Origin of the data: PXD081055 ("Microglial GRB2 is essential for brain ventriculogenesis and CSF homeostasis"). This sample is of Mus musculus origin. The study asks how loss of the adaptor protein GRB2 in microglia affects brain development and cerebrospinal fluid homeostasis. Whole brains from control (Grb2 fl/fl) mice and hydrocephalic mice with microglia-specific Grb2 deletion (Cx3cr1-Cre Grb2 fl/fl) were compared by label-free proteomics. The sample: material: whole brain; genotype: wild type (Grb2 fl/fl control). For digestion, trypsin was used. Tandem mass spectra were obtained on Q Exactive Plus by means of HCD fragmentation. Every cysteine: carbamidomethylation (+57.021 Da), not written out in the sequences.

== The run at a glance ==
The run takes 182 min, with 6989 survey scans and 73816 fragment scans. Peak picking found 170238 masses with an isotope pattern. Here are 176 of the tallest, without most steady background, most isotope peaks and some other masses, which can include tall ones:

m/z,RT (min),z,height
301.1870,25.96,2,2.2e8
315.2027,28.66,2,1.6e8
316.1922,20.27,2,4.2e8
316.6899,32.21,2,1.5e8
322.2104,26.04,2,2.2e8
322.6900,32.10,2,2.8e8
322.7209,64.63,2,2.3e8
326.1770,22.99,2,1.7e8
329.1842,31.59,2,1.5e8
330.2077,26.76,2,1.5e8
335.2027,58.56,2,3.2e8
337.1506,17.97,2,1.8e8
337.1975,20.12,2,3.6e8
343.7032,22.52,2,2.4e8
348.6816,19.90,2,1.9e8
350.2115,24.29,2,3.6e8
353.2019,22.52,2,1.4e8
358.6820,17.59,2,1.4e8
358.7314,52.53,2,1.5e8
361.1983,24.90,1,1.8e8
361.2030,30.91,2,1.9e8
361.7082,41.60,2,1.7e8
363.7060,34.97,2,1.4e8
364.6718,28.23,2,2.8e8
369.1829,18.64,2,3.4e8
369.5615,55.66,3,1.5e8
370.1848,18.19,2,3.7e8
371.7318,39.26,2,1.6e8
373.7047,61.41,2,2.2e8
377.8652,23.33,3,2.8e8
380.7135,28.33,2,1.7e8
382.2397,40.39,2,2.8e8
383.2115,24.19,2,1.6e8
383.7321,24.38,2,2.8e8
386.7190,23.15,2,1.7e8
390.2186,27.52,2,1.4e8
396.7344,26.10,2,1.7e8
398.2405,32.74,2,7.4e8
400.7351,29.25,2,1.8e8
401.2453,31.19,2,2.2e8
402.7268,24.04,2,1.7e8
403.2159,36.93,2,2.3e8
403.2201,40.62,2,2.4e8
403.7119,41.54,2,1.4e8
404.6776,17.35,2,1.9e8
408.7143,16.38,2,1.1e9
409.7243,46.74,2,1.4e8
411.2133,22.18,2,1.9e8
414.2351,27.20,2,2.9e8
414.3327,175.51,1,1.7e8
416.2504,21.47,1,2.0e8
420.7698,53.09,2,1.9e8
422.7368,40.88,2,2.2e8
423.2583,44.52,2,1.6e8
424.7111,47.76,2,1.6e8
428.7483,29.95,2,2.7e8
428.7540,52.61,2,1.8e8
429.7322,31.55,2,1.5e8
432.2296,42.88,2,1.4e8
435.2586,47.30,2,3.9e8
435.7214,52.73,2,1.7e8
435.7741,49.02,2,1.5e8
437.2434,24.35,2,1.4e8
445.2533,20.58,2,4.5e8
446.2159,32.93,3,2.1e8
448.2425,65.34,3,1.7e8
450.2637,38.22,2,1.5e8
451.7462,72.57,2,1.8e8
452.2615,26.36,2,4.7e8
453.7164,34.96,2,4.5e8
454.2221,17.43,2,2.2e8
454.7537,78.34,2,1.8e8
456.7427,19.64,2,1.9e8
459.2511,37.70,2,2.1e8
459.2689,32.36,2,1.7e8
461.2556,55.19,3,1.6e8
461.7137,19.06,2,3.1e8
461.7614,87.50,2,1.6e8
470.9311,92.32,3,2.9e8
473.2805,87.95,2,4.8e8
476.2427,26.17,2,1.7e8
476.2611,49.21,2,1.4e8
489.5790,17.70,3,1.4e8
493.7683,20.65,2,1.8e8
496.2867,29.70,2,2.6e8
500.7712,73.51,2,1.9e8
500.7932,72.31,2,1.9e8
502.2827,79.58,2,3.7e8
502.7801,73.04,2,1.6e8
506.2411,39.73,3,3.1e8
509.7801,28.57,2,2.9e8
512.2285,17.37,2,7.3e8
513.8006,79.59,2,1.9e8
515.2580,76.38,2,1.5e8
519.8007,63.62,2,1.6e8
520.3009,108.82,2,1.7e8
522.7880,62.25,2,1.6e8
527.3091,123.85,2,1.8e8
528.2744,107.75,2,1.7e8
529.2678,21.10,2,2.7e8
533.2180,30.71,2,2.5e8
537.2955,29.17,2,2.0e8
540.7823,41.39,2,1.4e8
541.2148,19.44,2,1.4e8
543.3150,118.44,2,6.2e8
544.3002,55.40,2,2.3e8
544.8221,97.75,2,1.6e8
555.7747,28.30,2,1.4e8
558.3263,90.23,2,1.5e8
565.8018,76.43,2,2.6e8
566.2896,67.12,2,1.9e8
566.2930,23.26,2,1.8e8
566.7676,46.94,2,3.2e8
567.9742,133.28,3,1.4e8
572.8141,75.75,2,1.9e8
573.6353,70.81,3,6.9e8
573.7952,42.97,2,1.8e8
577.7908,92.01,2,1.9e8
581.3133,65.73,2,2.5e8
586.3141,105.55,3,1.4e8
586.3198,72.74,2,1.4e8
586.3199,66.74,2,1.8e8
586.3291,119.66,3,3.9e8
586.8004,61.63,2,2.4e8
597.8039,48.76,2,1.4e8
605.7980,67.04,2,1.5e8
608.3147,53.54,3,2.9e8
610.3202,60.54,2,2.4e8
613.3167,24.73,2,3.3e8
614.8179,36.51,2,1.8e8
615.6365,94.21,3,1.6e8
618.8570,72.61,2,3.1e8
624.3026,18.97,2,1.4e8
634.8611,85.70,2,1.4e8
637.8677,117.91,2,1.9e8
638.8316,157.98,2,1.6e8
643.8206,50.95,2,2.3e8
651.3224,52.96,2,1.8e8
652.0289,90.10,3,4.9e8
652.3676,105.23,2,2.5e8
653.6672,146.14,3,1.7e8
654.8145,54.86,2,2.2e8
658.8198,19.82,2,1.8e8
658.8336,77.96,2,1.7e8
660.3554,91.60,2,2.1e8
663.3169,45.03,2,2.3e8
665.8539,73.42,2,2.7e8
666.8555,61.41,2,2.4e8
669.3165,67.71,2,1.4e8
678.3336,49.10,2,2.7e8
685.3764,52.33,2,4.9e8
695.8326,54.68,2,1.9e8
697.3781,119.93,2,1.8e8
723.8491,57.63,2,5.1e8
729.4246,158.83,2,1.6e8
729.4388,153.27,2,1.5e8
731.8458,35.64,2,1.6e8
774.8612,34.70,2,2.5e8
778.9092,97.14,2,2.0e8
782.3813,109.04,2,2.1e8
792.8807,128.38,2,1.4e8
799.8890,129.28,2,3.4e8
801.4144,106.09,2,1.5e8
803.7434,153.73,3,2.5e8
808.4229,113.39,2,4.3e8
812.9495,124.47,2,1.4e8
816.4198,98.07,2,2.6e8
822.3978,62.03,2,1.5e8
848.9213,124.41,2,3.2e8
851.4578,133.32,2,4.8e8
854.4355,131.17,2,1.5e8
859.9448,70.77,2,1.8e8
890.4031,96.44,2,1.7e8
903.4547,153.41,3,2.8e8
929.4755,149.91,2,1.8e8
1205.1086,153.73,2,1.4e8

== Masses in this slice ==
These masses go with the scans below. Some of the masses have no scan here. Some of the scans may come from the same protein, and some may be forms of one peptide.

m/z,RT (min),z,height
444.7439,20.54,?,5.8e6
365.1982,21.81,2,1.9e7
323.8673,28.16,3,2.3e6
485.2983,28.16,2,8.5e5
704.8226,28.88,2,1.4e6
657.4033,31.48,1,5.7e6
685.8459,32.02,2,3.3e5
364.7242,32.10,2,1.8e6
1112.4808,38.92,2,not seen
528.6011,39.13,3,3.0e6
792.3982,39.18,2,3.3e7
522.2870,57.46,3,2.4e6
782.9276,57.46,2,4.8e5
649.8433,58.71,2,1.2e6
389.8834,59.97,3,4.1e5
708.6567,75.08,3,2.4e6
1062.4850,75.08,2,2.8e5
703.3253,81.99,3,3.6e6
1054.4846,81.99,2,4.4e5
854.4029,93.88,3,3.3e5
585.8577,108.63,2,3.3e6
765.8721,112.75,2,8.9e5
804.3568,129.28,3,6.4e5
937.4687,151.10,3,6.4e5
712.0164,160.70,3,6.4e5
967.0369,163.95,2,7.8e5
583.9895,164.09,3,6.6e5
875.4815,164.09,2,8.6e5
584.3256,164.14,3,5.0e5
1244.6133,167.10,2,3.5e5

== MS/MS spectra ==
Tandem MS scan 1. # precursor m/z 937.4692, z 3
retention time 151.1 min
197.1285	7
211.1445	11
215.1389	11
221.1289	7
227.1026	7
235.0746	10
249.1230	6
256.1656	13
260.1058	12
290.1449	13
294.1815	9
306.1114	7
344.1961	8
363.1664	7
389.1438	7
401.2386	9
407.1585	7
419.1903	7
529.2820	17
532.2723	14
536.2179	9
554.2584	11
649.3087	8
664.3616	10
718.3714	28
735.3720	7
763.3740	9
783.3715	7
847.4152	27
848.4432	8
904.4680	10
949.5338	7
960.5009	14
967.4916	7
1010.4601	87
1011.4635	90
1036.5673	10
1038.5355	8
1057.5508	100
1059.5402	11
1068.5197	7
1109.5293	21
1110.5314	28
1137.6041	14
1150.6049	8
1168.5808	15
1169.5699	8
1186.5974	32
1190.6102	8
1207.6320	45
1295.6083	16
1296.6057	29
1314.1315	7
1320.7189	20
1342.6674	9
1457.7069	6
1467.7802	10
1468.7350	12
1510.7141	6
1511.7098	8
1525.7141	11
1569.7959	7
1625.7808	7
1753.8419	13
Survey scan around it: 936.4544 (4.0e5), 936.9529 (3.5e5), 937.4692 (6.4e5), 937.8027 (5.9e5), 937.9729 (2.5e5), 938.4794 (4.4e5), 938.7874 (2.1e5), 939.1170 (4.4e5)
Ions assigned:
| m/z | ion |
|---|---|
| 256.1656 | b3 |
| 290.1449 | y2 |
| 419.1903 | y3 |
| 529.2820 | y9²⁺ |
| 532.2723 | y4 |
| 718.3714 | y6 |
| 763.3740 | b15²⁺ |
| 847.4152 | y7 |
| 960.5009 | y8 |
| 967.4916 | b9 |
| 1038.5355 | b10 |
| 1057.5508 | y9 |
| 1137.6041 | b11 |
| 1168.5808 | y10-H2O |
| 1169.5699 | y10-NH3 |
| 1186.5974 | y10 |
| 1342.6674 | y12 |
| 1457.7069 | y13 |
| 1525.7141 | b15 |
| 1753.8419 | b17 |
Best match: AIAFADQLHAVDTDGVEPLESVLEDR
How sure: 0.99
Protein: Glutamyl-tRNA(Gln) amidotransferase subunit C, mitochondrial (Gatc, Q8CBY0)

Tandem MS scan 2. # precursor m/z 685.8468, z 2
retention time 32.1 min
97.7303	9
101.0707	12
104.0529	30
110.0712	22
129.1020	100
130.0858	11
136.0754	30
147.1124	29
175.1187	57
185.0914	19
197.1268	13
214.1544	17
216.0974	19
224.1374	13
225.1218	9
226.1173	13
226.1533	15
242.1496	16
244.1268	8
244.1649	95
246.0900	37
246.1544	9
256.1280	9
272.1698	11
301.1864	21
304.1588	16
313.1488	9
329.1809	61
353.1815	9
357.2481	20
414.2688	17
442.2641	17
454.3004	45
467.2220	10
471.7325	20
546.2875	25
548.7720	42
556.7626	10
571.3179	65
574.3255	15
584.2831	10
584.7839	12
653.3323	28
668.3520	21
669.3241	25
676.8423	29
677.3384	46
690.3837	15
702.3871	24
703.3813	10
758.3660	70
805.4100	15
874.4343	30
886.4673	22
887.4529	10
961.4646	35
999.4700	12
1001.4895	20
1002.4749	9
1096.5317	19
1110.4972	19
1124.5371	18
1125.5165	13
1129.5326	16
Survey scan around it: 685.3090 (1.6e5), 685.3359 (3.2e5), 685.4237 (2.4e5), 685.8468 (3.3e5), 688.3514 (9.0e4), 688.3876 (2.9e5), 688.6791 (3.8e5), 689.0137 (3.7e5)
Ions assigned:
| m/z | ion |
|---|---|
| 101.0707 | a1 |
| 175.1187 | y1 |
| 214.1544 | a2 |
| 224.1374 | b2-H2O |
| 225.1218 | b2-NH3 |
| 242.1496 | b2 |
| 304.1588 | y2 |
| 353.1815 | b3-NH3 |
| 467.2220 | b4-H2O |
| 546.2875 | y4 |
| 556.7626 | y9-NH3²⁺ |
| 676.8423 | parent-H2O²⁺ |
| 677.3384 | parent-NH3²⁺ |
| 758.3660 | y6 |
| 886.4673 | y7 |
| 1001.4895 | y8 |
Best match: QLQDKPDLEER
How sure: 0.99
Protein: Calcium-independent phospholipase A2-gamma (Pnpla8, Q8K1N1)
Likely also present: MNYSGDQGQTIR/2 at m/z 685.31, with b2 246.0900, y5 574.3255, y6 702.3871, y8 874.4343, y9 961.4646, y10 1124.5371

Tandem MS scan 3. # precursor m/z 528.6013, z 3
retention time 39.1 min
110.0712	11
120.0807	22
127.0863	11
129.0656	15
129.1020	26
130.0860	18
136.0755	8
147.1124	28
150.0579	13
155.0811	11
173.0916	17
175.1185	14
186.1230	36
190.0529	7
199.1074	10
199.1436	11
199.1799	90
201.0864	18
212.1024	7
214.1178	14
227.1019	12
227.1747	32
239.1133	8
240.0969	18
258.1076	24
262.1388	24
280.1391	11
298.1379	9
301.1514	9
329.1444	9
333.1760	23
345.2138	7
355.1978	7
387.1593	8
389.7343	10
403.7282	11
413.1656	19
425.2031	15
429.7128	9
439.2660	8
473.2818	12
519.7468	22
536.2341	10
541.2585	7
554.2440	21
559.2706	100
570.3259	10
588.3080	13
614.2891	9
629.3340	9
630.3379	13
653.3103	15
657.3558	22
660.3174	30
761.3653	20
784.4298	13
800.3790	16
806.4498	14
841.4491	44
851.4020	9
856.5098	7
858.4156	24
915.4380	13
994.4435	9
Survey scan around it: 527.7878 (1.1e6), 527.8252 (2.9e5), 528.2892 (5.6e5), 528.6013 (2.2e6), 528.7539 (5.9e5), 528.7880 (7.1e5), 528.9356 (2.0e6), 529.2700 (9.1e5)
Ions assigned:
| m/z | ion |
|---|---|
| 129.1020 | y1-H2O |
| 130.0860 | y1-NH3 |
| 147.1124 | y1 |
| 199.1799 | a2 |
| 227.1747 | b2 |
| 240.0969 | AEG-H2O internal |
| 258.1076 | AEG internal |
| 262.1388 | y2 |
| 280.1391 | y5²⁺ |
| 298.1379 | PEA internal |
| 329.1444 | AEGA internal |
| 333.1760 | y3 |
| 413.1656 | PEAD internal |
| 429.7128 | y8²⁺ |
| 541.2585 | y5-H2O |
| 559.2706 | y5 |
| 660.3174 | y6 |
| 761.3653 | y7 |
| 858.4156 | y8 |
| 915.4380 | y9 |
Best match: IIAEGANGPTTPEADK
How sure: 0.99
Protein: Glutamate dehydrogenase 1, mitochondrial (Glud1, P26443)
Likely also present: QQFVEYDK/2 at m/z 528.75, with y3 425.2031, y4 554.2440, y5 653.3103, y6 800.3790

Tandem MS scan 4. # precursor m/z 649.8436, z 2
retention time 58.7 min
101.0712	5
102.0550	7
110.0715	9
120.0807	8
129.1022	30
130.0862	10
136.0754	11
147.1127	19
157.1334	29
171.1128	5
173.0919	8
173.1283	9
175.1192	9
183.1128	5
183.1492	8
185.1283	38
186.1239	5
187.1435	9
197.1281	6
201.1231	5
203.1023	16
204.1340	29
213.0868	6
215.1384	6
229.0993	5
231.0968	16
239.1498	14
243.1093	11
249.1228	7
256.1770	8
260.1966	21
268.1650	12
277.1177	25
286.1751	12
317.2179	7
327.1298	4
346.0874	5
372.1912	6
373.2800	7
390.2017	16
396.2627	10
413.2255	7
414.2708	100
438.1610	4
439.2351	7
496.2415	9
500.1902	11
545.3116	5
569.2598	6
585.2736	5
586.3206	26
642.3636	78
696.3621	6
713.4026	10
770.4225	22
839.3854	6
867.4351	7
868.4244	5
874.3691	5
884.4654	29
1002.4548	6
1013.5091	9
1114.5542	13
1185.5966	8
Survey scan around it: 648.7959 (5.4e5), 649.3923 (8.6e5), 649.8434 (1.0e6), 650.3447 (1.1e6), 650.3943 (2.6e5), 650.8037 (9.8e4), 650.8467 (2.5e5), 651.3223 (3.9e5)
Ions assigned:
| m/z | ion |
|---|---|
| 102.0550 | Imm-E |
| 129.1022 | y1-H2O |
| 130.0862 | y1-NH3 |
| 147.1127 | y1 |
| 157.1334 | a2 |
| 171.1128 | LG internal |
| 173.0919 | AT internal |
| 185.1283 | b2 |
| 186.1239 | y2-H2O |
| 203.1023 | TE-CO internal |
| 204.1340 | y2 |
| 213.0868 | TE-H2O internal |
| 229.0993 | PM internal |
| 231.0968 | TE internal |
| 243.1093 | NGA internal |
| 268.1650 | b3-H2O |
| 286.1751 | b3 |
| 317.2179 | y3 |
| 396.2627 | y4-H2O |
| 414.2708 | y4 |
| 439.2351 | PMPL internal |
| 545.3116 | y5 |
| 569.2598 | b6-NH3 |
| 642.3636 | y6 |
| 713.4026 | y7 |
| 770.4225 | y8 |
| 867.4351 | y9-NH3 |
| 884.4654 | y9 |
| 1013.5091 | y10 |
| 1114.5542 | y11 |
| 1185.5966 | y12 |
Best match: IATENGAPMPLGK
How sure: 0.99
Protein: Synaptic vesicle 2-related protein (Svop, Q8BFT9)

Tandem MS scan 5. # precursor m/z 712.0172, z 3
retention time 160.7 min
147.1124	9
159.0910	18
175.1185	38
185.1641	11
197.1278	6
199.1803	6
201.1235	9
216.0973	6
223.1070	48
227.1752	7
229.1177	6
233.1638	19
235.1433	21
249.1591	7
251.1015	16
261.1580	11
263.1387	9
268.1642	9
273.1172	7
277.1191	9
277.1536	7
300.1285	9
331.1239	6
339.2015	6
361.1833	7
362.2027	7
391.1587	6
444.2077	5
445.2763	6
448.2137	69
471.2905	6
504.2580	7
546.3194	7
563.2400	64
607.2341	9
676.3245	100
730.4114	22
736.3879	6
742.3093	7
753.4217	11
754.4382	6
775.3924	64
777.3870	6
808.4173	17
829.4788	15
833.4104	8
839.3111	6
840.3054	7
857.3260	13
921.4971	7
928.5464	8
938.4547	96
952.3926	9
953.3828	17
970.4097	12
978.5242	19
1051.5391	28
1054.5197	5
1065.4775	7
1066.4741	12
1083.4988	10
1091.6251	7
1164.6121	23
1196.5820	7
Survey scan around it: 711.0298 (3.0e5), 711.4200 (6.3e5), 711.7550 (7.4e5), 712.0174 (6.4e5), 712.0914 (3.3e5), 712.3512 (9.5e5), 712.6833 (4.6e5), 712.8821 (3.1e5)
Ions assigned:
| m/z | ion |
|---|---|
| 175.1185 | y1 |
| 199.1803 | IL-CO internal |
| 201.1235 | DI-CO internal |
| 216.0973 | y4-NH3²⁺ |
| 223.1070 | a2 |
| 227.1752 | IL internal |
| 229.1177 | DI internal |
| 235.1433 | YV-CO internal |
| 249.1591 | IY-CO internal |
| 251.1015 | b2 |
| 263.1387 | YV internal |
| 273.1172 | y2-NH3 |
| 277.1191 | FE internal |
| 277.1536 | IY internal |
| 331.1239 | NTD internal |
| 361.1833 | y3 |
| 391.1587 | FEN internal |
| 444.2077 | NTDI internal |
| 448.2137 | y4 |
| 563.2400 | y5 |
| 676.3245 | y6 |
| 742.3093 | b6 |
| 775.3924 | y7 |
| 839.3111 | b7-H2O |
| 840.3054 | b7-NH3 |
| 857.3260 | b7 |
| 938.4547 | y8 |
| 952.3926 | b8-H2O |
| 953.3828 | b8-NH3 |
| 970.4097 | b8 |
| 1051.5391 | y9 |
| 1065.4775 | b9-H2O |
| 1066.4741 | b9-NH3 |
| 1083.4988 | b9 |
| 1164.6121 | y10 |
| 1196.5820 | b10 |
Best match: SYFENTDILIYVIDSADR
How sure: 0.99
Protein: ADP-ribosylation factor-like protein 3 (Arl3, Q9WUL7)

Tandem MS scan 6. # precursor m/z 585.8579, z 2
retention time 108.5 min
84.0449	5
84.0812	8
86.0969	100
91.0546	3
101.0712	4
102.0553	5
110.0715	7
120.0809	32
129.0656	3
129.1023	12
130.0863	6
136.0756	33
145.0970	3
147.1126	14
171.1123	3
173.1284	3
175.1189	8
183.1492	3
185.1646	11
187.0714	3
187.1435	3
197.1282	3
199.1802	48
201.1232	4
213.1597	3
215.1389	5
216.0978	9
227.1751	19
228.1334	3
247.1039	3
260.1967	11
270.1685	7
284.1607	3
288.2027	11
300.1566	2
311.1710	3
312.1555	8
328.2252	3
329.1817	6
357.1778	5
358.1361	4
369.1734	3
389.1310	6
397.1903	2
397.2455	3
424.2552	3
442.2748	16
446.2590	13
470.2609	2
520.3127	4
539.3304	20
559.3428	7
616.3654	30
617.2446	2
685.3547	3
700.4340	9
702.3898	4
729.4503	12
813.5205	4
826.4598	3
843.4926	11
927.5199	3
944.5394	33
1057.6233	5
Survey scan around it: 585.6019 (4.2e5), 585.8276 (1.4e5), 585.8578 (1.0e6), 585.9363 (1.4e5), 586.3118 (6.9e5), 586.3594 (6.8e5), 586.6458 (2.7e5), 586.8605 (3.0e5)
Ions assigned:
| m/z | ion |
|---|---|
| 84.0449 | Imm-E-H2O |
| 84.0812 | Imm-K-NH3 |
| 86.0969 | Imm-L/I |
| 102.0553 | Imm-E |
| 129.1023 | y1-H2O |
| 130.0863 | y1-NH3 |
| 147.1126 | y1 |
| 171.1123 | LG internal |
| 187.0714 | GE internal |
| 187.1435 | LT-CO internal |
| 197.1282 | LT-H2O internal |
| 199.1802 | a2 |
| 215.1389 | LT internal |
| 216.0978 | TN internal |
| 227.1751 | b2 |
| 228.1334 | NL internal |
| 260.1967 | y2 |
| 300.1566 | LGE internal |
| 311.1710 | LTN-H2O internal |
| 328.2252 | b3 |
| 329.1817 | LTN internal |
| 357.1778 | GLGE internal |
| 424.2552 | b4-H2O |
| 446.2590 | y4 |
| 520.3127 | y10-H2O²⁺ |
| 559.3428 | y5 |
| 616.3654 | y6 |
| 729.4503 | y7 |
| 826.4598 | y8-NH3 |
| 843.4926 | y8 |
| 927.5199 | y9-NH3 |
| 944.5394 | y9 |
| 1057.6233 | y10 |
Best match: LLTNLGLGEIK
How sure: 0.99
Protein: Zinc transporter ZIP10 (Slc39a10, Q6P5F6)

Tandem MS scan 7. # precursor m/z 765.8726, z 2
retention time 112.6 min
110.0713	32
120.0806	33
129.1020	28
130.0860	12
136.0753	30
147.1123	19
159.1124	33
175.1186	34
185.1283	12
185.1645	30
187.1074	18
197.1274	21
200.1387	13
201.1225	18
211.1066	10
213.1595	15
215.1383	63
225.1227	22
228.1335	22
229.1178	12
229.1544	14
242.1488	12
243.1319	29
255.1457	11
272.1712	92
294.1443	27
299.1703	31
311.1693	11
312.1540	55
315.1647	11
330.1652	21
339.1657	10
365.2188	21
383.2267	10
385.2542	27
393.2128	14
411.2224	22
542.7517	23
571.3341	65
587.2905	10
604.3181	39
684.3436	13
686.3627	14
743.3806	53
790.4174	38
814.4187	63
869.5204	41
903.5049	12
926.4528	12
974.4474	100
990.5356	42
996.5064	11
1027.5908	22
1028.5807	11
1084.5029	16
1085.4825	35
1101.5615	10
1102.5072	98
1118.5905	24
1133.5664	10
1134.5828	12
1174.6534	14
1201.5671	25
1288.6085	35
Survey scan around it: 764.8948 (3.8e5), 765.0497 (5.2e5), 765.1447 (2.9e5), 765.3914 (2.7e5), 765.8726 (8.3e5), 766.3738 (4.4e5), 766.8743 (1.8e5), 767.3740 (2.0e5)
Ions assigned:
| m/z | ion |
|---|---|
| 159.1124 | SV-CO internal |
| 175.1186 | y1 |
| 187.1074 | SV internal |
| 200.1387 | VQ-CO internal |
| 201.1225 | LS internal |
| 215.1383 | a2 |
| 225.1227 | b2-H2O |
| 228.1335 | VQ internal |
| 243.1319 | b2 |
| 255.1457 | y2-NH3 |
| 272.1712 | y2 |
| 312.1540 | b3-H2O |
| 315.1647 | SVQ internal |
| 330.1652 | b3 |
| 385.2542 | y3 |
| 411.2224 | b4-H2O |
| 542.7517 | y9-H2O²⁺ |
| 571.3341 | y4 |
| 686.3627 | y5 |
| 743.3806 | y6 |
| 814.4187 | y7 |
| 974.4474 | y8 |
| 1084.5029 | y9-H2O |
| 1085.4825 | y9-NH3 |
| 1102.5072 | y9 |
| 1201.5671 | y10 |
| 1288.6085 | y11 |
Best match: ELSVQCAGDWLPR
How sure: 0.99
Protein: Alpha-1,3/1,6-mannosyltransferase ALG2 (Alg2, Q9DBE8)

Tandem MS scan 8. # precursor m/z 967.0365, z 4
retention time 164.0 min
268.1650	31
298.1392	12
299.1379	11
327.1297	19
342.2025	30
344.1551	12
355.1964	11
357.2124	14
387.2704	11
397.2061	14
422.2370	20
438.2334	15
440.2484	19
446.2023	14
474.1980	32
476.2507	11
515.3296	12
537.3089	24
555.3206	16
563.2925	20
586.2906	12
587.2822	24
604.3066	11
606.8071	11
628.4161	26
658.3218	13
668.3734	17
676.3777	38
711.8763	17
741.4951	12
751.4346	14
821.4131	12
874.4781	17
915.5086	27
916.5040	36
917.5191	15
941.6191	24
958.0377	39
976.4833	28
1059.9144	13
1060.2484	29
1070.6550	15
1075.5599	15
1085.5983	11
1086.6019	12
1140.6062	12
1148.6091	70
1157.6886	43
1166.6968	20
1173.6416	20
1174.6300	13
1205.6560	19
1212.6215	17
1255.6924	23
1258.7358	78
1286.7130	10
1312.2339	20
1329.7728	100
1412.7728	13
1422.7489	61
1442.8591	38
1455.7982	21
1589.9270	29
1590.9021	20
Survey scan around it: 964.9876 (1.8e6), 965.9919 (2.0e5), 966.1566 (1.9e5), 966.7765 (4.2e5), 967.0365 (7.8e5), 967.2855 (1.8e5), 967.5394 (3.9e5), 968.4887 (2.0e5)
Ions assigned:
| m/z | ion |
|---|---|
| 268.1650 | PAV internal |
| 355.1964 | PAVS internal |
| 357.2124 | b4 |
| 397.2061 | ADLP internal |
| 563.2925 | y5 |
| 606.8071 | y11²⁺ |
| 668.3734 | b7-H2O |
| 676.3777 | y6 |
| 711.8763 | y13²⁺ |
| 976.4833 | y9 |
| 1059.9144 | y30³⁺ |
| 1060.2484 | y30³⁺ M+1 |
| 1075.5599 | y10 |
| 1148.6091 | y21²⁺ |
| 1212.6215 | y11 |
| 1255.6924 | y23²⁺ |
| 1312.2339 | y24²⁺ |
| 1422.7489 | y13 |
| 1455.7982 | y27²⁺ |
Best match: ASVVESIPAVSTVITLPHVIAENIPLHVNADLPSFGR picked at isotope +2
How sure: 0.90
Protein: Trafficking protein particle complex subunit 11 (Trappc11, B2RXC1)

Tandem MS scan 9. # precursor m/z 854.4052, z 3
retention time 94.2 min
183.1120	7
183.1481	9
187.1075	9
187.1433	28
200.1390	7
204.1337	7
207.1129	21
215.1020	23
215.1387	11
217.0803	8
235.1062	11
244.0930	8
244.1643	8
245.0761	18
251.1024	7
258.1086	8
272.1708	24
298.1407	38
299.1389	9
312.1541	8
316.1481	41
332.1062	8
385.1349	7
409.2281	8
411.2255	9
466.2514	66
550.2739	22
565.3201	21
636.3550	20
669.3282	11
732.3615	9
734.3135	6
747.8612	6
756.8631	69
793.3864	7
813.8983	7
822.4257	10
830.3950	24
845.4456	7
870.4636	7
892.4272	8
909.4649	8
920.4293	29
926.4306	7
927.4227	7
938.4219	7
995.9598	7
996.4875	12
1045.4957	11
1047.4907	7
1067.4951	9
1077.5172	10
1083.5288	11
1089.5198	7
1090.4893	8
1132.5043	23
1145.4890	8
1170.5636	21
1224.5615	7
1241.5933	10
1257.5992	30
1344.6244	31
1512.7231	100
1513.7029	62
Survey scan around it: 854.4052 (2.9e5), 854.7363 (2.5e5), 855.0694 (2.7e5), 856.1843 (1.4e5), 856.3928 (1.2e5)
Ions assigned:
| m/z | ion |
|---|---|
| 187.1075 | a2 |
| 187.1433 | TI-CO internal |
| 207.1129 | SF-CO internal |
| 215.1020 | b2 |
| 215.1387 | TI internal |
| 217.0803 | DT internal |
| 235.1062 | SF internal |
| 245.0761 | DE internal |
| 258.1086 | AAD internal |
| 298.1407 | b3-H2O |
| 316.1481 | b3 |
| 332.1062 | DES internal |
| 409.2281 | y3 |
| 411.2255 | b4-H2O |
| 466.2514 | y4 |
| 565.3201 | y5 |
| 636.3550 | y6 |
| 747.8612 | y15-H2O²⁺ |
| 756.8631 | y15²⁺ |
| 822.4257 | y7 |
| 830.3950 | y16²⁺ |
| 892.4272 | y8-NH3 |
| 909.4649 | y8 |
| 938.4219 | y18²⁺ |
| 995.9598 | y19²⁺ |
| 996.4875 | y9 |
| 1083.5288 | y10 |
| 1170.5636 | y11 |
| 1257.5992 | y12 |
| 1344.6244 | y13 |
| 1512.7231 | y15 |
Best match: VDTIAADESFPASSSSSSWAVGPHR
How sure: 0.99
Protein: Ephrin type-B receptor 6 (Ephb6, O08644)

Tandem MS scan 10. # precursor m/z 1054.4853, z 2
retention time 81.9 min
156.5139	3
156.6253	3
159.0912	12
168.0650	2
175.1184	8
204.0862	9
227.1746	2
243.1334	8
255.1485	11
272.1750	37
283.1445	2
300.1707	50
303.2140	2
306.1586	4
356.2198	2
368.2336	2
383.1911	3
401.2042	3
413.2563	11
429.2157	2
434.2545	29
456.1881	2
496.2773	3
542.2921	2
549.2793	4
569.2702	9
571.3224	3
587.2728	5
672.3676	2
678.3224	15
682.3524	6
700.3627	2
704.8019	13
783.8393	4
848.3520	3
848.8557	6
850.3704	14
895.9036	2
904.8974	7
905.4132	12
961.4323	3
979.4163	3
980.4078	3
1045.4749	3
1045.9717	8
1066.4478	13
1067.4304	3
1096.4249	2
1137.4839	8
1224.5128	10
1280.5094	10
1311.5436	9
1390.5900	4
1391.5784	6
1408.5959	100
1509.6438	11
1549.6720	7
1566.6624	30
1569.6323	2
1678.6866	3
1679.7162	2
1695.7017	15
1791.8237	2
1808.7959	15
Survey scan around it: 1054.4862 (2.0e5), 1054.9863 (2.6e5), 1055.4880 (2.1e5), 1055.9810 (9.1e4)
Ions assigned:
| m/z | ion |
|---|---|
| 159.0912 | Imm-W |
| 227.1746 | LL internal |
| 243.1334 | LE internal |
| 272.1750 | a2 |
| 300.1707 | b2 |
| 303.2140 | y2 |
| 356.2198 | LLE internal |
| 401.2042 | LEGT internal |
| 413.2563 | b3 |
| 434.2545 | y3 |
| 542.2921 | b4 |
| 549.2793 | y4 |
| 672.3676 | a6 |
| 678.3224 | y5 |
| 682.3524 | b6-H2O |
| 700.3627 | b6 |
| 704.8019 | y13²⁺ |
| 783.8393 | y15²⁺ |
| 848.3520 | y16²⁺ |
| 850.3704 | y7 |
| 895.9036 | y17-H2O²⁺ |
| 904.8974 | y17²⁺ |
| 961.4323 | y18²⁺ |
| 979.4163 | y8 |
| 1045.4749 | parent-H2O²⁺ |
| 1045.9717 | parent-NH3²⁺ |
| 1066.4478 | y9 |
| 1137.4839 | y10 |
| 1224.5128 | y11 |
| 1311.5436 | y12 |
| 1390.5900 | y13-H2O |
| 1391.5784 | y13-NH3 |
| 1408.5959 | y13 |
| 1509.6438 | y14 |
| 1566.6624 | y15 |
| 1678.6866 | y16-NH3 |
| 1695.7017 | y16 |
| 1808.7959 | y17 |
Best match: WLLEGTPSSASEGDEDMRK
How sure: 0.99
Protein: Paralemmin-1 (Palm, Q9Z0P4)

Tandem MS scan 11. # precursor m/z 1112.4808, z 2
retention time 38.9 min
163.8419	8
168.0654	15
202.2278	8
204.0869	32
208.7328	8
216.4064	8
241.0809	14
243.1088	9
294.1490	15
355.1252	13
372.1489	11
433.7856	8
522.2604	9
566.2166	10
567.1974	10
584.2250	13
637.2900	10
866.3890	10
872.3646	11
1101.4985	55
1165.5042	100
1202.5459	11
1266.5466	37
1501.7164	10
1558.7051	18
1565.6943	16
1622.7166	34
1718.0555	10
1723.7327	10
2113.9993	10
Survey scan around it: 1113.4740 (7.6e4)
Ions assigned:
| m/z | ion |
|---|---|
| 241.0809 | b2-H2O |
| 243.1088 | NQ internal |
| 294.1490 | y2 |
| 355.1252 | b3-H2O |
| 372.1489 | ENQ internal |
| 522.2604 | y4 |
| 584.2250 | b5-H2O |
| 637.2900 | y5 |
| 866.3890 | y7 |
| 1101.4985 | y10-CH4SO |
| 1165.5042 | y10 |
| 1202.5459 | y11-CH4SO |
| 1266.5466 | y11 |
| 1565.6943 | y14 |
| 1622.7166 | y15 |
Best match: EENQTGPTTTPSDTQDLDM(+15.99)K
How sure: 0.90
Protein: Paralemmin-1 (Palm, Q9Z0P4)

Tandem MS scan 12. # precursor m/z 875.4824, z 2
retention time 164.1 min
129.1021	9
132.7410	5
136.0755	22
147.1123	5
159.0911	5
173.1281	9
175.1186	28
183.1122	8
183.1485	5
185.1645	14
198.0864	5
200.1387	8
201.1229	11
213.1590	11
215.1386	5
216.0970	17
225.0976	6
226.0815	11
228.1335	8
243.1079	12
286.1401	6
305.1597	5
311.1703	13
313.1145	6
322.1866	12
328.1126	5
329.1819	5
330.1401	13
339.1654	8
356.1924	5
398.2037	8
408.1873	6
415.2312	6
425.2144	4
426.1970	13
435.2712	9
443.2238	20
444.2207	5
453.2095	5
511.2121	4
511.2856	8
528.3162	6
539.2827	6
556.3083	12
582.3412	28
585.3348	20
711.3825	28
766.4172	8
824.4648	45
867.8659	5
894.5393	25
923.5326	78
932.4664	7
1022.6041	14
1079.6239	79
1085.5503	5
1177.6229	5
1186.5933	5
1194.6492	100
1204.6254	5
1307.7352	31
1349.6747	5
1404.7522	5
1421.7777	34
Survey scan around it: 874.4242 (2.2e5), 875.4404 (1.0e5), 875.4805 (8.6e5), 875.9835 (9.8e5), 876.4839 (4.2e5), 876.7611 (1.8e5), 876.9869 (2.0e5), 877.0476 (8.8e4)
Ions assigned:
| m/z | ion |
|---|---|
| 173.1281 | a2 |
| 175.1186 | y1 |
| 183.1122 | b2-H2O |
| 185.1645 | VI-CO internal |
| 198.0864 | SQ-H2O internal |
| 200.1387 | NL-CO internal |
| 201.1229 | b2 |
| 213.1590 | VI internal |
| 216.0970 | SQ internal |
| 228.1335 | NL internal |
| 243.1079 | QN internal |
| 286.1401 | LDG internal |
| 305.1597 | y2-NH3 |
| 311.1703 | b3-H2O |
| 322.1866 | y2 |
| 329.1819 | b3 |
| 330.1401 | SQN internal |
| 356.1924 | QNL internal |
| 415.2312 | a4 |
| 425.2144 | b4-H2O |
| 426.1970 | b4-NH3 |
| 435.2712 | y3 |
| 443.2238 | b4 |
| 528.3162 | a5 |
| 539.2827 | b5-NH3 |
| 556.3083 | b5 |
| 582.3412 | y4 |
| 711.3825 | y5 |
| 766.4172 | y13-H2O²⁺ |
| 824.4648 | y6 |
| 923.5326 | y7 |
| 1022.6041 | y8 |
| 1079.6239 | y9 |
| 1177.6229 | y10-NH3 |
| 1194.6492 | y10 |
| 1307.7352 | y11 |
| 1404.7522 | y12-NH3 |
| 1421.7777 | y12 |
Best match: LSQNLDGVVIEFLFR
How sure: 0.99
Protein: Protein EFR3 homolog B (Efr3b, Q6ZQ18)

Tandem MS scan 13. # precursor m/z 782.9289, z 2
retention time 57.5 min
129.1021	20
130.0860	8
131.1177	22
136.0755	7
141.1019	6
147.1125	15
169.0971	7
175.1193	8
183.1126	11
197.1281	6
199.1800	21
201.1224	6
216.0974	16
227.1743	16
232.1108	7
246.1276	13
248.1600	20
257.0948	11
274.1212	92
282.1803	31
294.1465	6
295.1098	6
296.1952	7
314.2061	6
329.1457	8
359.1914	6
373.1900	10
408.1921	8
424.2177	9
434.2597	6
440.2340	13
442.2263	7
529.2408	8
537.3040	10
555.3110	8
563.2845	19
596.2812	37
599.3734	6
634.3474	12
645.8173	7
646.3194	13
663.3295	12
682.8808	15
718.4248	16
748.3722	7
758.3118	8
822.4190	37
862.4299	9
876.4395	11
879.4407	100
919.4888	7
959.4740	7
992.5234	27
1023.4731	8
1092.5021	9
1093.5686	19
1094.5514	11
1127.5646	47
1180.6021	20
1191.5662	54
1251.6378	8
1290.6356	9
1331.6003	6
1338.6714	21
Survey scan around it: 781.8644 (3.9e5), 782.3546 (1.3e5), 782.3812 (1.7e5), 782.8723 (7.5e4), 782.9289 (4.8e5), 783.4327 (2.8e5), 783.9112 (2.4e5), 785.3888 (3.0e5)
Ions assigned:
| m/z | ion |
|---|---|
| 175.1193 | y1 |
| 199.1800 | a2 |
| 227.1743 | b2 |
| 296.1952 | b3-H2O |
| 314.2061 | b3 |
| 359.1914 | LSAS internal |
| 440.2340 | y3 |
| 555.3110 | b6-H2O |
| 822.4190 | y7 |
| 879.4407 | y8 |
| 992.5234 | y9 |
| 1093.5686 | y10 |
| 1180.6021 | y11 |
| 1251.6378 | y12 |
| 1338.6714 | y13 |
Best match: ILSASTIGPEGVHQR
How sure: 0.99
Protein: Isoform 7 of PALM2-AKAP2 fusion protein (Pakap, O54931-7)
Likely also present: LCVPAM(+15.99)NVNDSVTK/2 at m/z 782.38, with y1 147.1125, y2 248.1600, b2 274.1212, b3 373.1900, y4 434.2597, y6 663.3295, y8 876.4395, y9 1023.4731, y11 1191.5662, y12 1290.6356

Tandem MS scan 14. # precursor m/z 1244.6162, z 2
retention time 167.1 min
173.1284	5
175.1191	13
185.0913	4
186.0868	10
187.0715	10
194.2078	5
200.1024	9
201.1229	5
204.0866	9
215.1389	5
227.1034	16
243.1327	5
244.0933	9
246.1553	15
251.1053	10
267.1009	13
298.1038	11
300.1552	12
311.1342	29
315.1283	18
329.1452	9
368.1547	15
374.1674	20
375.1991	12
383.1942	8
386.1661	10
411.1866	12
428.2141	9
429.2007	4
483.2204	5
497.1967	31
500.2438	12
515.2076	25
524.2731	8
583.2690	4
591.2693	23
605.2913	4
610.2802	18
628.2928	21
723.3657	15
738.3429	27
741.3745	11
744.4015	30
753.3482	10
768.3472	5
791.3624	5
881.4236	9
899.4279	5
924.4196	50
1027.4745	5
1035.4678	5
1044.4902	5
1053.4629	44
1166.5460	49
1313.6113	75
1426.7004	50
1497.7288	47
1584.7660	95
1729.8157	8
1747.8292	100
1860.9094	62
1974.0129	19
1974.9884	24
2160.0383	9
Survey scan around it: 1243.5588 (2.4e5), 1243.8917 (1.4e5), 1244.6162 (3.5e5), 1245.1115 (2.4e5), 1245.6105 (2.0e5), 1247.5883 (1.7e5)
Ions assigned:
| m/z | ion |
|---|---|
| 175.1191 | y1 |
| 186.0868 | QG internal |
| 187.0715 | GE internal |
| 200.1024 | AQ internal |
| 215.1389 | EI-CO internal |
| 243.1327 | EI internal |
| 246.1553 | y2 |
| 300.1552 | GEI internal |
| 311.1342 | b3-H2O |
| 315.1283 | QGE internal |
| 329.1452 | b3 |
| 368.1547 | b4-H2O |
| 375.1991 | y3 |
| 386.1661 | b4 |
| 428.2141 | QGEI internal |
| 497.1967 | b5-H2O |
| 515.2076 | b5 |
| 591.2693 | y5 |
| 610.2802 | b6-H2O |
| 628.2928 | b6 |
| 723.3657 | b7-H2O |
| 738.3429 | y6 |
| 741.3745 | b7 |
| 924.4196 | y7 |
| 1044.4902 | b10-H2O |
| 1053.4629 | y8 |
| 1166.5460 | y9 |
| 1313.6113 | y10 |
| 1426.7004 | y11 |
| 1497.7288 | y12 |
| 1584.7660 | y13 |
| 1729.8157 | y14-H2O |
| 1747.8292 | y14 |
| 1860.9094 | y15 |
| 1974.0129 | y16 |
| 2160.0383 | y18 |
Best match: EAQGEILYSALFLEWFSEEAR
How sure: 0.90
Protein: Succinate-semialdehyde dehydrogenase, mitochondrial (Aldh5a1, Q8BWF0)

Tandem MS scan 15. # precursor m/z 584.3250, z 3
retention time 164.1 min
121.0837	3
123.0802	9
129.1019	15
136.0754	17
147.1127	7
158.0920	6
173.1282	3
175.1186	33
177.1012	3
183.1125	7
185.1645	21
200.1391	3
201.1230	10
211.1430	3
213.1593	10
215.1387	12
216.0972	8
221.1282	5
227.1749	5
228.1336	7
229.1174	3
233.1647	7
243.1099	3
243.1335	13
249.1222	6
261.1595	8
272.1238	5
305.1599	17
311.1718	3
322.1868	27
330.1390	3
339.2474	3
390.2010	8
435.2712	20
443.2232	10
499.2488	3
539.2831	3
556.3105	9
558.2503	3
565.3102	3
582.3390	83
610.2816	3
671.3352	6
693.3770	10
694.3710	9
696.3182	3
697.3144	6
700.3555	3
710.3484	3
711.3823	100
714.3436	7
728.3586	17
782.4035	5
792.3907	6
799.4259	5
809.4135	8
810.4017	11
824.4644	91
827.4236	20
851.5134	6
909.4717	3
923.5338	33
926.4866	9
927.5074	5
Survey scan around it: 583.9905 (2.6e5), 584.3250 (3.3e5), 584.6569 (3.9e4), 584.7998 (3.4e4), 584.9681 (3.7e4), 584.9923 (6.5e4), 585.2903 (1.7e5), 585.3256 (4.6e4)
Ions assigned:
| m/z | ion |
|---|---|
| 158.0920 | y1-NH3 |
| 173.1282 | a2 |
| 175.1186 | y1 |
| 183.1125 | b2-H2O |
| 185.1645 | VI-CO internal |
| 200.1391 | NL-CO internal |
| 201.1230 | b2 |
| 213.1593 | VI internal |
| 215.1387 | IE-CO internal |
| 216.0972 | SQ internal |
| 228.1336 | NL internal |
| 229.1174 | LD internal |
| 233.1647 | FL-CO internal |
| 243.1099 | QN internal |
| 243.1335 | IE internal |
| 261.1595 | FL internal |
| 272.1238 | DGV internal |
| 305.1599 | y2-NH3 |
| 311.1718 | b3-H2O |
| 322.1868 | y2 |
| 330.1390 | SQN internal |
| 390.2010 | IEF internal |
| 435.2712 | y3 |
| 443.2232 | b4 |
| 539.2831 | b5-NH3 |
| 556.3105 | b5 |
| 565.3102 | y4-NH3 |
| 582.3390 | y4 |
| 671.3352 | b6 |
| 693.3770 | y5-H2O |
| 710.3484 | b7-H2O |
| 711.3823 | y5 |
| 728.3586 | b7 |
| 799.4259 | a8 |
| 809.4135 | b8-H2O |
| 810.4017 | b8-NH3 |
| 824.4644 | y6 |
| 827.4236 | b8 |
| 909.4717 | b9-NH3 |
| 923.5338 | y7 |
| 926.4866 | b9 |
Best match: LSQNLDGVVIEFLFR picked at isotope +1
How sure: 0.99
Protein: Protein EFR3 homolog B (Efr3b, Q6ZQ18)

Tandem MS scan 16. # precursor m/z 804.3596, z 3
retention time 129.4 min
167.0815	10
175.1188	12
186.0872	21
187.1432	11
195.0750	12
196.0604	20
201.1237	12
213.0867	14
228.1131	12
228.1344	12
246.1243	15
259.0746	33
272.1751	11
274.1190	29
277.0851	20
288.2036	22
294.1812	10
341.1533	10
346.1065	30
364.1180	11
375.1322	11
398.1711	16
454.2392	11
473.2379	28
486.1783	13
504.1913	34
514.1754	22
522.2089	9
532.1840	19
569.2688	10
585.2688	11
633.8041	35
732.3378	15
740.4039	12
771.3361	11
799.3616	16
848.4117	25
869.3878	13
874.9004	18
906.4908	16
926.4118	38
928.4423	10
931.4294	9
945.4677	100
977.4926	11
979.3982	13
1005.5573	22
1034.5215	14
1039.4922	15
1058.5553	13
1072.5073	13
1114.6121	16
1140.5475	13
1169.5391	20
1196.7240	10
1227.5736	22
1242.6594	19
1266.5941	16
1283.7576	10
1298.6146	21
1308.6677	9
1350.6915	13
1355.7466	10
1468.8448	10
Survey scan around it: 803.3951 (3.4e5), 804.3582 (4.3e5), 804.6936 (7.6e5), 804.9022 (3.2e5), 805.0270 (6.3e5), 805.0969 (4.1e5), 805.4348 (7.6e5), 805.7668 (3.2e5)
Ions assigned:
| m/z | ion |
|---|---|
| 213.0867 | b2-CH4SO |
| 259.0746 | b2-H2O |
| 277.0851 | b2 |
| 341.1533 | y3 |
| 346.1065 | b3-H2O |
| 364.1180 | b3 |
| 454.2392 | y4 |
| 532.1840 | b4-H2O |
| 569.2688 | y5 |
| 732.3378 | y6 |
| 869.3878 | y7 |
| 874.9004 | y16²⁺ |
| 926.4118 | y8 |
| 931.4294 | y17²⁺ |
| 1039.4922 | y9 |
| 1140.5475 | y10 |
| 1227.5736 | y11 |
| 1298.6146 | y12 |
Best match: EM(+15.99)SWIADTYASTIGHYDINAH
How sure: 0.99
Protein: Glutamate dehydrogenase 1, mitochondrial (Glud1, P26443)

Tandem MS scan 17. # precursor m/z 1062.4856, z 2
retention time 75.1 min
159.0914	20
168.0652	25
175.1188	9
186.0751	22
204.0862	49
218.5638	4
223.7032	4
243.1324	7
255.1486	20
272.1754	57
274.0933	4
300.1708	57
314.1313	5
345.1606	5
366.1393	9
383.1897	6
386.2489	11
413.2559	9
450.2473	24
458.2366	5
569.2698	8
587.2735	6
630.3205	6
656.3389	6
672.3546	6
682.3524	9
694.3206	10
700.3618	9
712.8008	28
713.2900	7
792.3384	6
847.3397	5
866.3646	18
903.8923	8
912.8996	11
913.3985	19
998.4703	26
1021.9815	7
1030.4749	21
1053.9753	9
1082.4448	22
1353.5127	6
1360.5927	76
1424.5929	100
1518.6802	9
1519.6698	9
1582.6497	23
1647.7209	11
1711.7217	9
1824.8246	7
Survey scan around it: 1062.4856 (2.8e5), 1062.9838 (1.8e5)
Relative to scan 10, this peptide measures about 16.00 Da heavier. The peaks in common include that scan's b2, b3 and b6. Moved by the same mass: that scan's y3 to 450.2473, y5 to 694.3206, y7 to 866.3646, y9 to 1082.4448, y13 to 1424.5929.
Ions assigned:
| m/z | ion |
|---|---|
| 159.0914 | Imm-W |
| 243.1324 | LE internal |
| 272.1754 | a2 |
| 300.1708 | b2 |
| 386.2489 | y3-CH4SO |
| 413.2559 | b3 |
| 450.2473 | y3 |
| 630.3205 | y5-CH4SO |
| 682.3524 | b6-H2O |
| 694.3206 | y5 |
| 700.3618 | b6 |
| 712.8008 | y13²⁺ |
| 847.3397 | y16-H2O²⁺ |
| 866.3646 | y7 |
| 903.8923 | y17-H2O²⁺ |
| 912.8996 | y17²⁺ |
| 913.3985 | y17²⁺ M+1 |
| 1053.9753 | parent-NH3²⁺ |
| 1082.4448 | y9 |
| 1360.5927 | y13-CH4SO |
| 1424.5929 | y13 |
| 1582.6497 | y15 |
| 1711.7217 | y16 |
Best match: WLLEGTPSSASEGDEDM(+15.99)RK
How sure: 0.90
Protein: Paralemmin-1 (Palm, Q9Z0P4)

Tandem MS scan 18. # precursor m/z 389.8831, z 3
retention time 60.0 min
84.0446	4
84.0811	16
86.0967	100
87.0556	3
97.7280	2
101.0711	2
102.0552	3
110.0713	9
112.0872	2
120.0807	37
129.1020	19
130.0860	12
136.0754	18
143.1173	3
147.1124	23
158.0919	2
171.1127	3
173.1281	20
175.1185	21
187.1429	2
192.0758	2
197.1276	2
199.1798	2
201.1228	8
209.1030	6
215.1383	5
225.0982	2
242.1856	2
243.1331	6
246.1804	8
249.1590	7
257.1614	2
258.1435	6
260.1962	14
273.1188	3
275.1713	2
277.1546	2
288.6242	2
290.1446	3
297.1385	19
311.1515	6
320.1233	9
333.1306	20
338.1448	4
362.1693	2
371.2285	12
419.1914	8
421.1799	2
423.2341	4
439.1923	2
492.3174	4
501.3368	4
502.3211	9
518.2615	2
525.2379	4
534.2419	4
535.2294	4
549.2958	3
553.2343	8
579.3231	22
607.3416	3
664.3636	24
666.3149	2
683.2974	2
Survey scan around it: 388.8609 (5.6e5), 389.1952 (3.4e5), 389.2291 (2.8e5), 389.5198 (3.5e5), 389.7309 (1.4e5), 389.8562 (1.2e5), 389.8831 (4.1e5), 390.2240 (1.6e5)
Ions assigned:
| m/z | ion |
|---|---|
| 84.0446 | Imm-E-H2O |
| 84.0811 | Imm-K-NH3 |
| 86.0967 | Imm-L/I |
| 87.0556 | Imm-N |
| 102.0552 | Imm-E |
| 110.0713 | Imm-H |
| 129.1020 | y1-H2O |
| 130.0860 | y1-NH3 |
| 147.1124 | y1 |
| 209.1030 | b2 |
| 242.1856 | y2-H2O |
| 260.1962 | y2 |
| 338.1448 | b3 |
| 371.2285 | y3-H2O |
| 421.1799 | b4-H2O |
| 439.1923 | b4 |
| 502.3211 | y4 |
| 525.2379 | a5 |
| 535.2294 | b5-H2O |
| 553.2343 | b5 |
| 666.3149 | b6 |
Best match: AHETNILEIK
How sure: 0.99
Protein: Trafficking protein particle complex subunit 11 (Trappc11, B2RXC1)

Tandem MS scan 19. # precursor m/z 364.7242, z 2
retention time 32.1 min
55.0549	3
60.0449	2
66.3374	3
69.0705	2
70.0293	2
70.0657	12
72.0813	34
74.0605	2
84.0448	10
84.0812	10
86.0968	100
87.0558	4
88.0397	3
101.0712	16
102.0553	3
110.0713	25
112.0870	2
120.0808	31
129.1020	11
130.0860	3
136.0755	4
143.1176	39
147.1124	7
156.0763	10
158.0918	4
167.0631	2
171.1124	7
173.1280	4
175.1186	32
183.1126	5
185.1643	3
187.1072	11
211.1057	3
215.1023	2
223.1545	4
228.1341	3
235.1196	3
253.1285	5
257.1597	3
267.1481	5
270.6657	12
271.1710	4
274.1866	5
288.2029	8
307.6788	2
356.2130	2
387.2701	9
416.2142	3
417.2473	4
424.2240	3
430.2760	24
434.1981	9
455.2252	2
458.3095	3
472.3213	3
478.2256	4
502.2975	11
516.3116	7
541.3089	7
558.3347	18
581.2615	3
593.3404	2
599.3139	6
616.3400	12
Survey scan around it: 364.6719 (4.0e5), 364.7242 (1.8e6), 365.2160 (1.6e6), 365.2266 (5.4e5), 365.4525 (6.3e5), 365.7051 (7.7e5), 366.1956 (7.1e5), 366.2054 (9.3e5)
Ions assigned:
| m/z | ion |
|---|---|
| 72.0813 | Imm-V |
| 84.0448 | Imm-Q-NH3 |
| 86.0968 | Imm-L/I |
| 101.0712 | Imm-Q |
| 112.0870 | Imm-R-NH3 |
| 143.1176 | a2 |
| 158.0918 | y1-NH3 |
| 171.1124 | b2 |
| 175.1186 | y1 |
| 257.1597 | y2-NH3 |
| 274.1866 | y2 |
| 356.2130 | parent-NH3²⁺ |
| 430.2760 | y4 |
| 541.3089 | y5-NH3 |
| 558.3347 | y5 |
Best match: GLQGVVR
How sure: 0.70
Not ruled out: GIQGVVR (prob. 0.10)
Protein: Protein EFR3 homolog B (Efr3b, Q6ZQ18) (or a close relative), if the peptide is right

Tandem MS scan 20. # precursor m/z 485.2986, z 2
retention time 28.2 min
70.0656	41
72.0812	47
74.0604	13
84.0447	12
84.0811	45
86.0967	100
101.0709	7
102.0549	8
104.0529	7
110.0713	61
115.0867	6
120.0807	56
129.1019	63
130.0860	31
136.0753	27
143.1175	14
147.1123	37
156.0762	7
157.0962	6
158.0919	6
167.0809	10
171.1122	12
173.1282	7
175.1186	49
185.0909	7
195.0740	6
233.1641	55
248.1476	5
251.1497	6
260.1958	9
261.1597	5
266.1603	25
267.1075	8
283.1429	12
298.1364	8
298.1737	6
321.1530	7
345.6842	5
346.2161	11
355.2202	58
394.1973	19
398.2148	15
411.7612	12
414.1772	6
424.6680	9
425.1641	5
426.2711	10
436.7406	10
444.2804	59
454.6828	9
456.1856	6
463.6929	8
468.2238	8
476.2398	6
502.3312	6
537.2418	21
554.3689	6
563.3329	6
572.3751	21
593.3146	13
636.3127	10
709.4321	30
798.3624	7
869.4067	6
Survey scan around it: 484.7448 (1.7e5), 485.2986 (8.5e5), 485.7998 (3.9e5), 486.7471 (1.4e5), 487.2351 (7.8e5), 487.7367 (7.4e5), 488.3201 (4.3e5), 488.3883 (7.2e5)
Ions assigned:
| m/z | ion |
|---|---|
| 70.0656 | Imm-P |
| 84.0811 | Imm-K-NH3 |
| 86.0967 | Imm-L/I |
| 110.0713 | Imm-H |
| 120.0807 | Imm-F |
| 129.1019 | y1-H2O |
| 130.0860 | y1-NH3 |
| 147.1123 | y1 |
| 157.0962 | PS-CO internal |
| 167.0809 | PS-H2O internal |
| 185.0909 | PS internal |
| 233.1641 | a2 |
| 251.1497 | IH internal |
| 260.1958 | y2 |
| 261.1597 | b2 |
| 266.1603 | HK internal |
| 298.1737 | PSL internal |
| 346.2161 | y6-H2O²⁺ |
| 355.2202 | y6²⁺ |
| 398.2148 | b3 |
| 411.7612 | y7²⁺ |
| 426.2711 | y4-H2O |
| 444.2804 | y4 |
| 554.3689 | y5-H2O |
| 572.3751 | y5 |
| 709.4321 | y6 |
Best match: FIHKPSLK
How sure: 0.99
Protein: Alpha-1,3/1,6-mannosyltransferase ALG2 (Alg2, Q9DBE8)

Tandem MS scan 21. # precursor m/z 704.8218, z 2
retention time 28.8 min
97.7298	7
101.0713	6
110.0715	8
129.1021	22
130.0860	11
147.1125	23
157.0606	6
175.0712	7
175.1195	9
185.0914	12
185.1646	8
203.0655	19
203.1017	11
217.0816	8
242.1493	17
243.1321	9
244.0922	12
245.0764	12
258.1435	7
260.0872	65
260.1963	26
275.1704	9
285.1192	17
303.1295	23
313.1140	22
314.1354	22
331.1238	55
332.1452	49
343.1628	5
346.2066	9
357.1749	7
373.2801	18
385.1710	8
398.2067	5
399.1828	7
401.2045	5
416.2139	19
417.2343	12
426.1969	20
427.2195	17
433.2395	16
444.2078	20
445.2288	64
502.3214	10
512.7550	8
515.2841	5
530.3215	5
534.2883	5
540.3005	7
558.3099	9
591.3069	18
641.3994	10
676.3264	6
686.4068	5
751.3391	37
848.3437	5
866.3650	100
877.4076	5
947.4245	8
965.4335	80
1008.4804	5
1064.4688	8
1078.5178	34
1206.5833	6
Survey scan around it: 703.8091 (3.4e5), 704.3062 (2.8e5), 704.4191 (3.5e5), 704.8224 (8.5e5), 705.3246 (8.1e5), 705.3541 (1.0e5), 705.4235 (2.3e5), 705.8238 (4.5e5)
Ions assigned:
| m/z | ion |
|---|---|
| 101.0713 | Imm-Q |
| 129.1021 | y1-H2O |
| 130.0860 | y1-NH3 |
| 147.1125 | y1 |
| 175.0712 | a2 |
| 203.0655 | b2 |
| 242.1493 | GAL internal |
| 244.0922 | DGA internal |
| 258.1435 | y2-NH3 |
| 260.0872 | b3 |
| 275.1704 | y2 |
| 303.1295 | a4 |
| 313.1140 | b4-H2O |
| 331.1238 | b4 |
| 346.2066 | y3 |
| 357.1749 | DGAL internal |
| 416.2139 | y4-NH3 |
| 426.1969 | b5-H2O |
| 433.2395 | y4 |
| 444.2078 | b5 |
| 534.2883 | y5 |
| 591.3069 | y6 |
| 751.3391 | y7 |
| 866.3650 | y8 |
| 947.4245 | y9-H2O |
| 965.4335 | y9 |
| 1078.5178 | y10 |
| 1206.5833 | y12 |
Best match: SDGALVDCGTSAQK
How sure: 0.99
Protein: Sepiapterin reductase (Spr, Q64105)

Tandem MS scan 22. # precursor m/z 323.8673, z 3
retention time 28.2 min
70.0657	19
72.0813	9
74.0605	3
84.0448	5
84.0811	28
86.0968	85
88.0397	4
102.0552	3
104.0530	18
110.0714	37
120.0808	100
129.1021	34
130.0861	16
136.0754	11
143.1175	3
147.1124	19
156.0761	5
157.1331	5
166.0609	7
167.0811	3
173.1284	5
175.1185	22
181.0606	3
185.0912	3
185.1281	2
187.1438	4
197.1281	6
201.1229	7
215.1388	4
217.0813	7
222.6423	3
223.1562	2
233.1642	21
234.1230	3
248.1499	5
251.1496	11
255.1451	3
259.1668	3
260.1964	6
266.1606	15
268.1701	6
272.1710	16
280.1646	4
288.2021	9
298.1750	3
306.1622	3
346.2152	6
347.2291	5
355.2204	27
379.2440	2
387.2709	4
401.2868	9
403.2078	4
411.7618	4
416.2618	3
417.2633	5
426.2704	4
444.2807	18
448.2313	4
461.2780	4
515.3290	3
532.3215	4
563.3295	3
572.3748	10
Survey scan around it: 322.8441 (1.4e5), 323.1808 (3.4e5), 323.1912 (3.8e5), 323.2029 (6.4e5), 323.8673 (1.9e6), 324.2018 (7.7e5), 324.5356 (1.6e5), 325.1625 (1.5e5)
Same neutral mass as scan 20, at another charge and at about the same time. Shared peaks include that scan's y1, y2, y4, y5, y6²⁺ and y7²⁺.
Ions assigned:
| m/z | ion |
|---|---|
| 70.0657 | Imm-P |
| 74.0605 | y1²⁺ |
| 84.0811 | Imm-K-NH3 |
| 86.0968 | Imm-L/I |
| 110.0714 | Imm-H |
| 120.0808 | Imm-F |
| 129.1021 | y1-H2O |
| 130.0861 | y1-NH3 |
| 147.1124 | y1 |
| 167.0811 | PS-H2O internal |
| 173.1284 | SL-CO internal |
| 185.0912 | PS internal |
| 201.1229 | SL internal |
| 222.6423 | y4²⁺ |
| 223.1562 | IH-CO internal |
| 233.1642 | a2 |
| 251.1496 | IH internal |
| 255.1451 | b4-NH3²⁺ |
| 260.1964 | y2 |
| 266.1606 | HK internal |
| 280.1646 | PSL-H2O internal |
| 298.1750 | PSL internal |
| 346.2152 | y6-H2O²⁺ |
| 347.2291 | y3 |
| 355.2204 | y6²⁺ |
| 379.2440 | IHK internal |
| 411.7618 | y7²⁺ |
| 426.2704 | y4-H2O |
| 444.2807 | y4 |
| 572.3748 | y5 |
Best match: FIHKPSLK
How sure: 0.99
Protein: Alpha-1,3/1,6-mannosyltransferase ALG2 (Alg2, Q9DBE8)

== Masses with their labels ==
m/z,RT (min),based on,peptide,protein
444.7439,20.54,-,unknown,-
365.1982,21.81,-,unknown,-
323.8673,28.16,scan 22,FIHKPSLK,Alg2
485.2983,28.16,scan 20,FIHKPSLK,Alg2
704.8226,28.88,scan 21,SDGALVDCGTSAQK,Spr
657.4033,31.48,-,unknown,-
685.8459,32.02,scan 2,QLQDKPDLEER,Pnpla8
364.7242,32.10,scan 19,GLQGVVR (uncertain),"Efr3b (or a close relative), if the peptide is right"
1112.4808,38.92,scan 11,EENQTGPTTTPSDTQDLDM(+15.99)K,Palm
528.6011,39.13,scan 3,IIAEGANGPTTPEADK,Glud1
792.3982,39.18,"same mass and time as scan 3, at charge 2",IIAEGANGPTTPEADK,Glud1
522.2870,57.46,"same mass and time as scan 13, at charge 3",ILSASTIGPEGVHQR,Pakap
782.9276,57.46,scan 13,ILSASTIGPEGVHQR,Pakap
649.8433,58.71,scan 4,IATENGAPMPLGK,Svop
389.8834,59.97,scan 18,AHETNILEIK,Trappc11
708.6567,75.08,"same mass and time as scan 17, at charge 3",WLLEGTPSSASEGDEDM(+15.99)RK,Palm
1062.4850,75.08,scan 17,WLLEGTPSSASEGDEDM(+15.99)RK,Palm
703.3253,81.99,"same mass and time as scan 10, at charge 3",WLLEGTPSSASEGDEDMRK,Palm
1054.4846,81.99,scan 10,WLLEGTPSSASEGDEDMRK,Palm
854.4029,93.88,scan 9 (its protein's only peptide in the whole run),VDTIAADESFPASSSSSSWAVGPHR,Ephb6 (rests on one peptide)
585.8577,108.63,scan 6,LLTNLGLGEIK,Slc39a10
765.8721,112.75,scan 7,ELSVQCAGDWLPR,Alg2
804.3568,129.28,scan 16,EM(+15.99)SWIADTYASTIGHYDINAH,Glud1
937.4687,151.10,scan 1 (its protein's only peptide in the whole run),AIAFADQLHAVDTDGVEPLESVLEDR,Gatc (rests on one peptide)
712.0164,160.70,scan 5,SYFENTDILIYVIDSADR,Arl3
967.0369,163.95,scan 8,ASVVESIPAVSTVITLPHVIAENIPLHVNADLPSFGR picked at isotope +2,Trappc11
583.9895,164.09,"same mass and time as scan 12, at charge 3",LSQNLDGVVIEFLFR,Efr3b
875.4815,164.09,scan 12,LSQNLDGVVIEFLFR,Efr3b
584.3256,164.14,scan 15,LSQNLDGVVIEFLFR picked at isotope +1,Efr3b
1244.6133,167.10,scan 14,EAQGEILYSALFLEWFSEEAR,Aldh5a1

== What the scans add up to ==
- Scans 3 and 16: 2 peptides of Glutamate dehydrogenase 1, mitochondrial (Glud1, P26443). These scans cover residues 232-252 and 400-415 of its 558 residues.
- Scans 7, 20 and 22: 2 peptides of Alpha-1,3/1,6-mannosyltransferase ALG2 (Alg2, Q9DBE8). These scans cover residues 65-77 and 376-383 of its 415 residues.
- Scans 8 and 18: 2 peptides of Trafficking protein particle complex subunit 11 (Trappc11, B2RXC1). These scans cover residues 259-268 and 989-1025 of its 1133 residues.
- Scans 10, 11 and 17: 2 peptides of Paralemmin-1 (Palm, Q9Z0P4). These scans cover residues 54-72 and 354-373 of its 383 residues.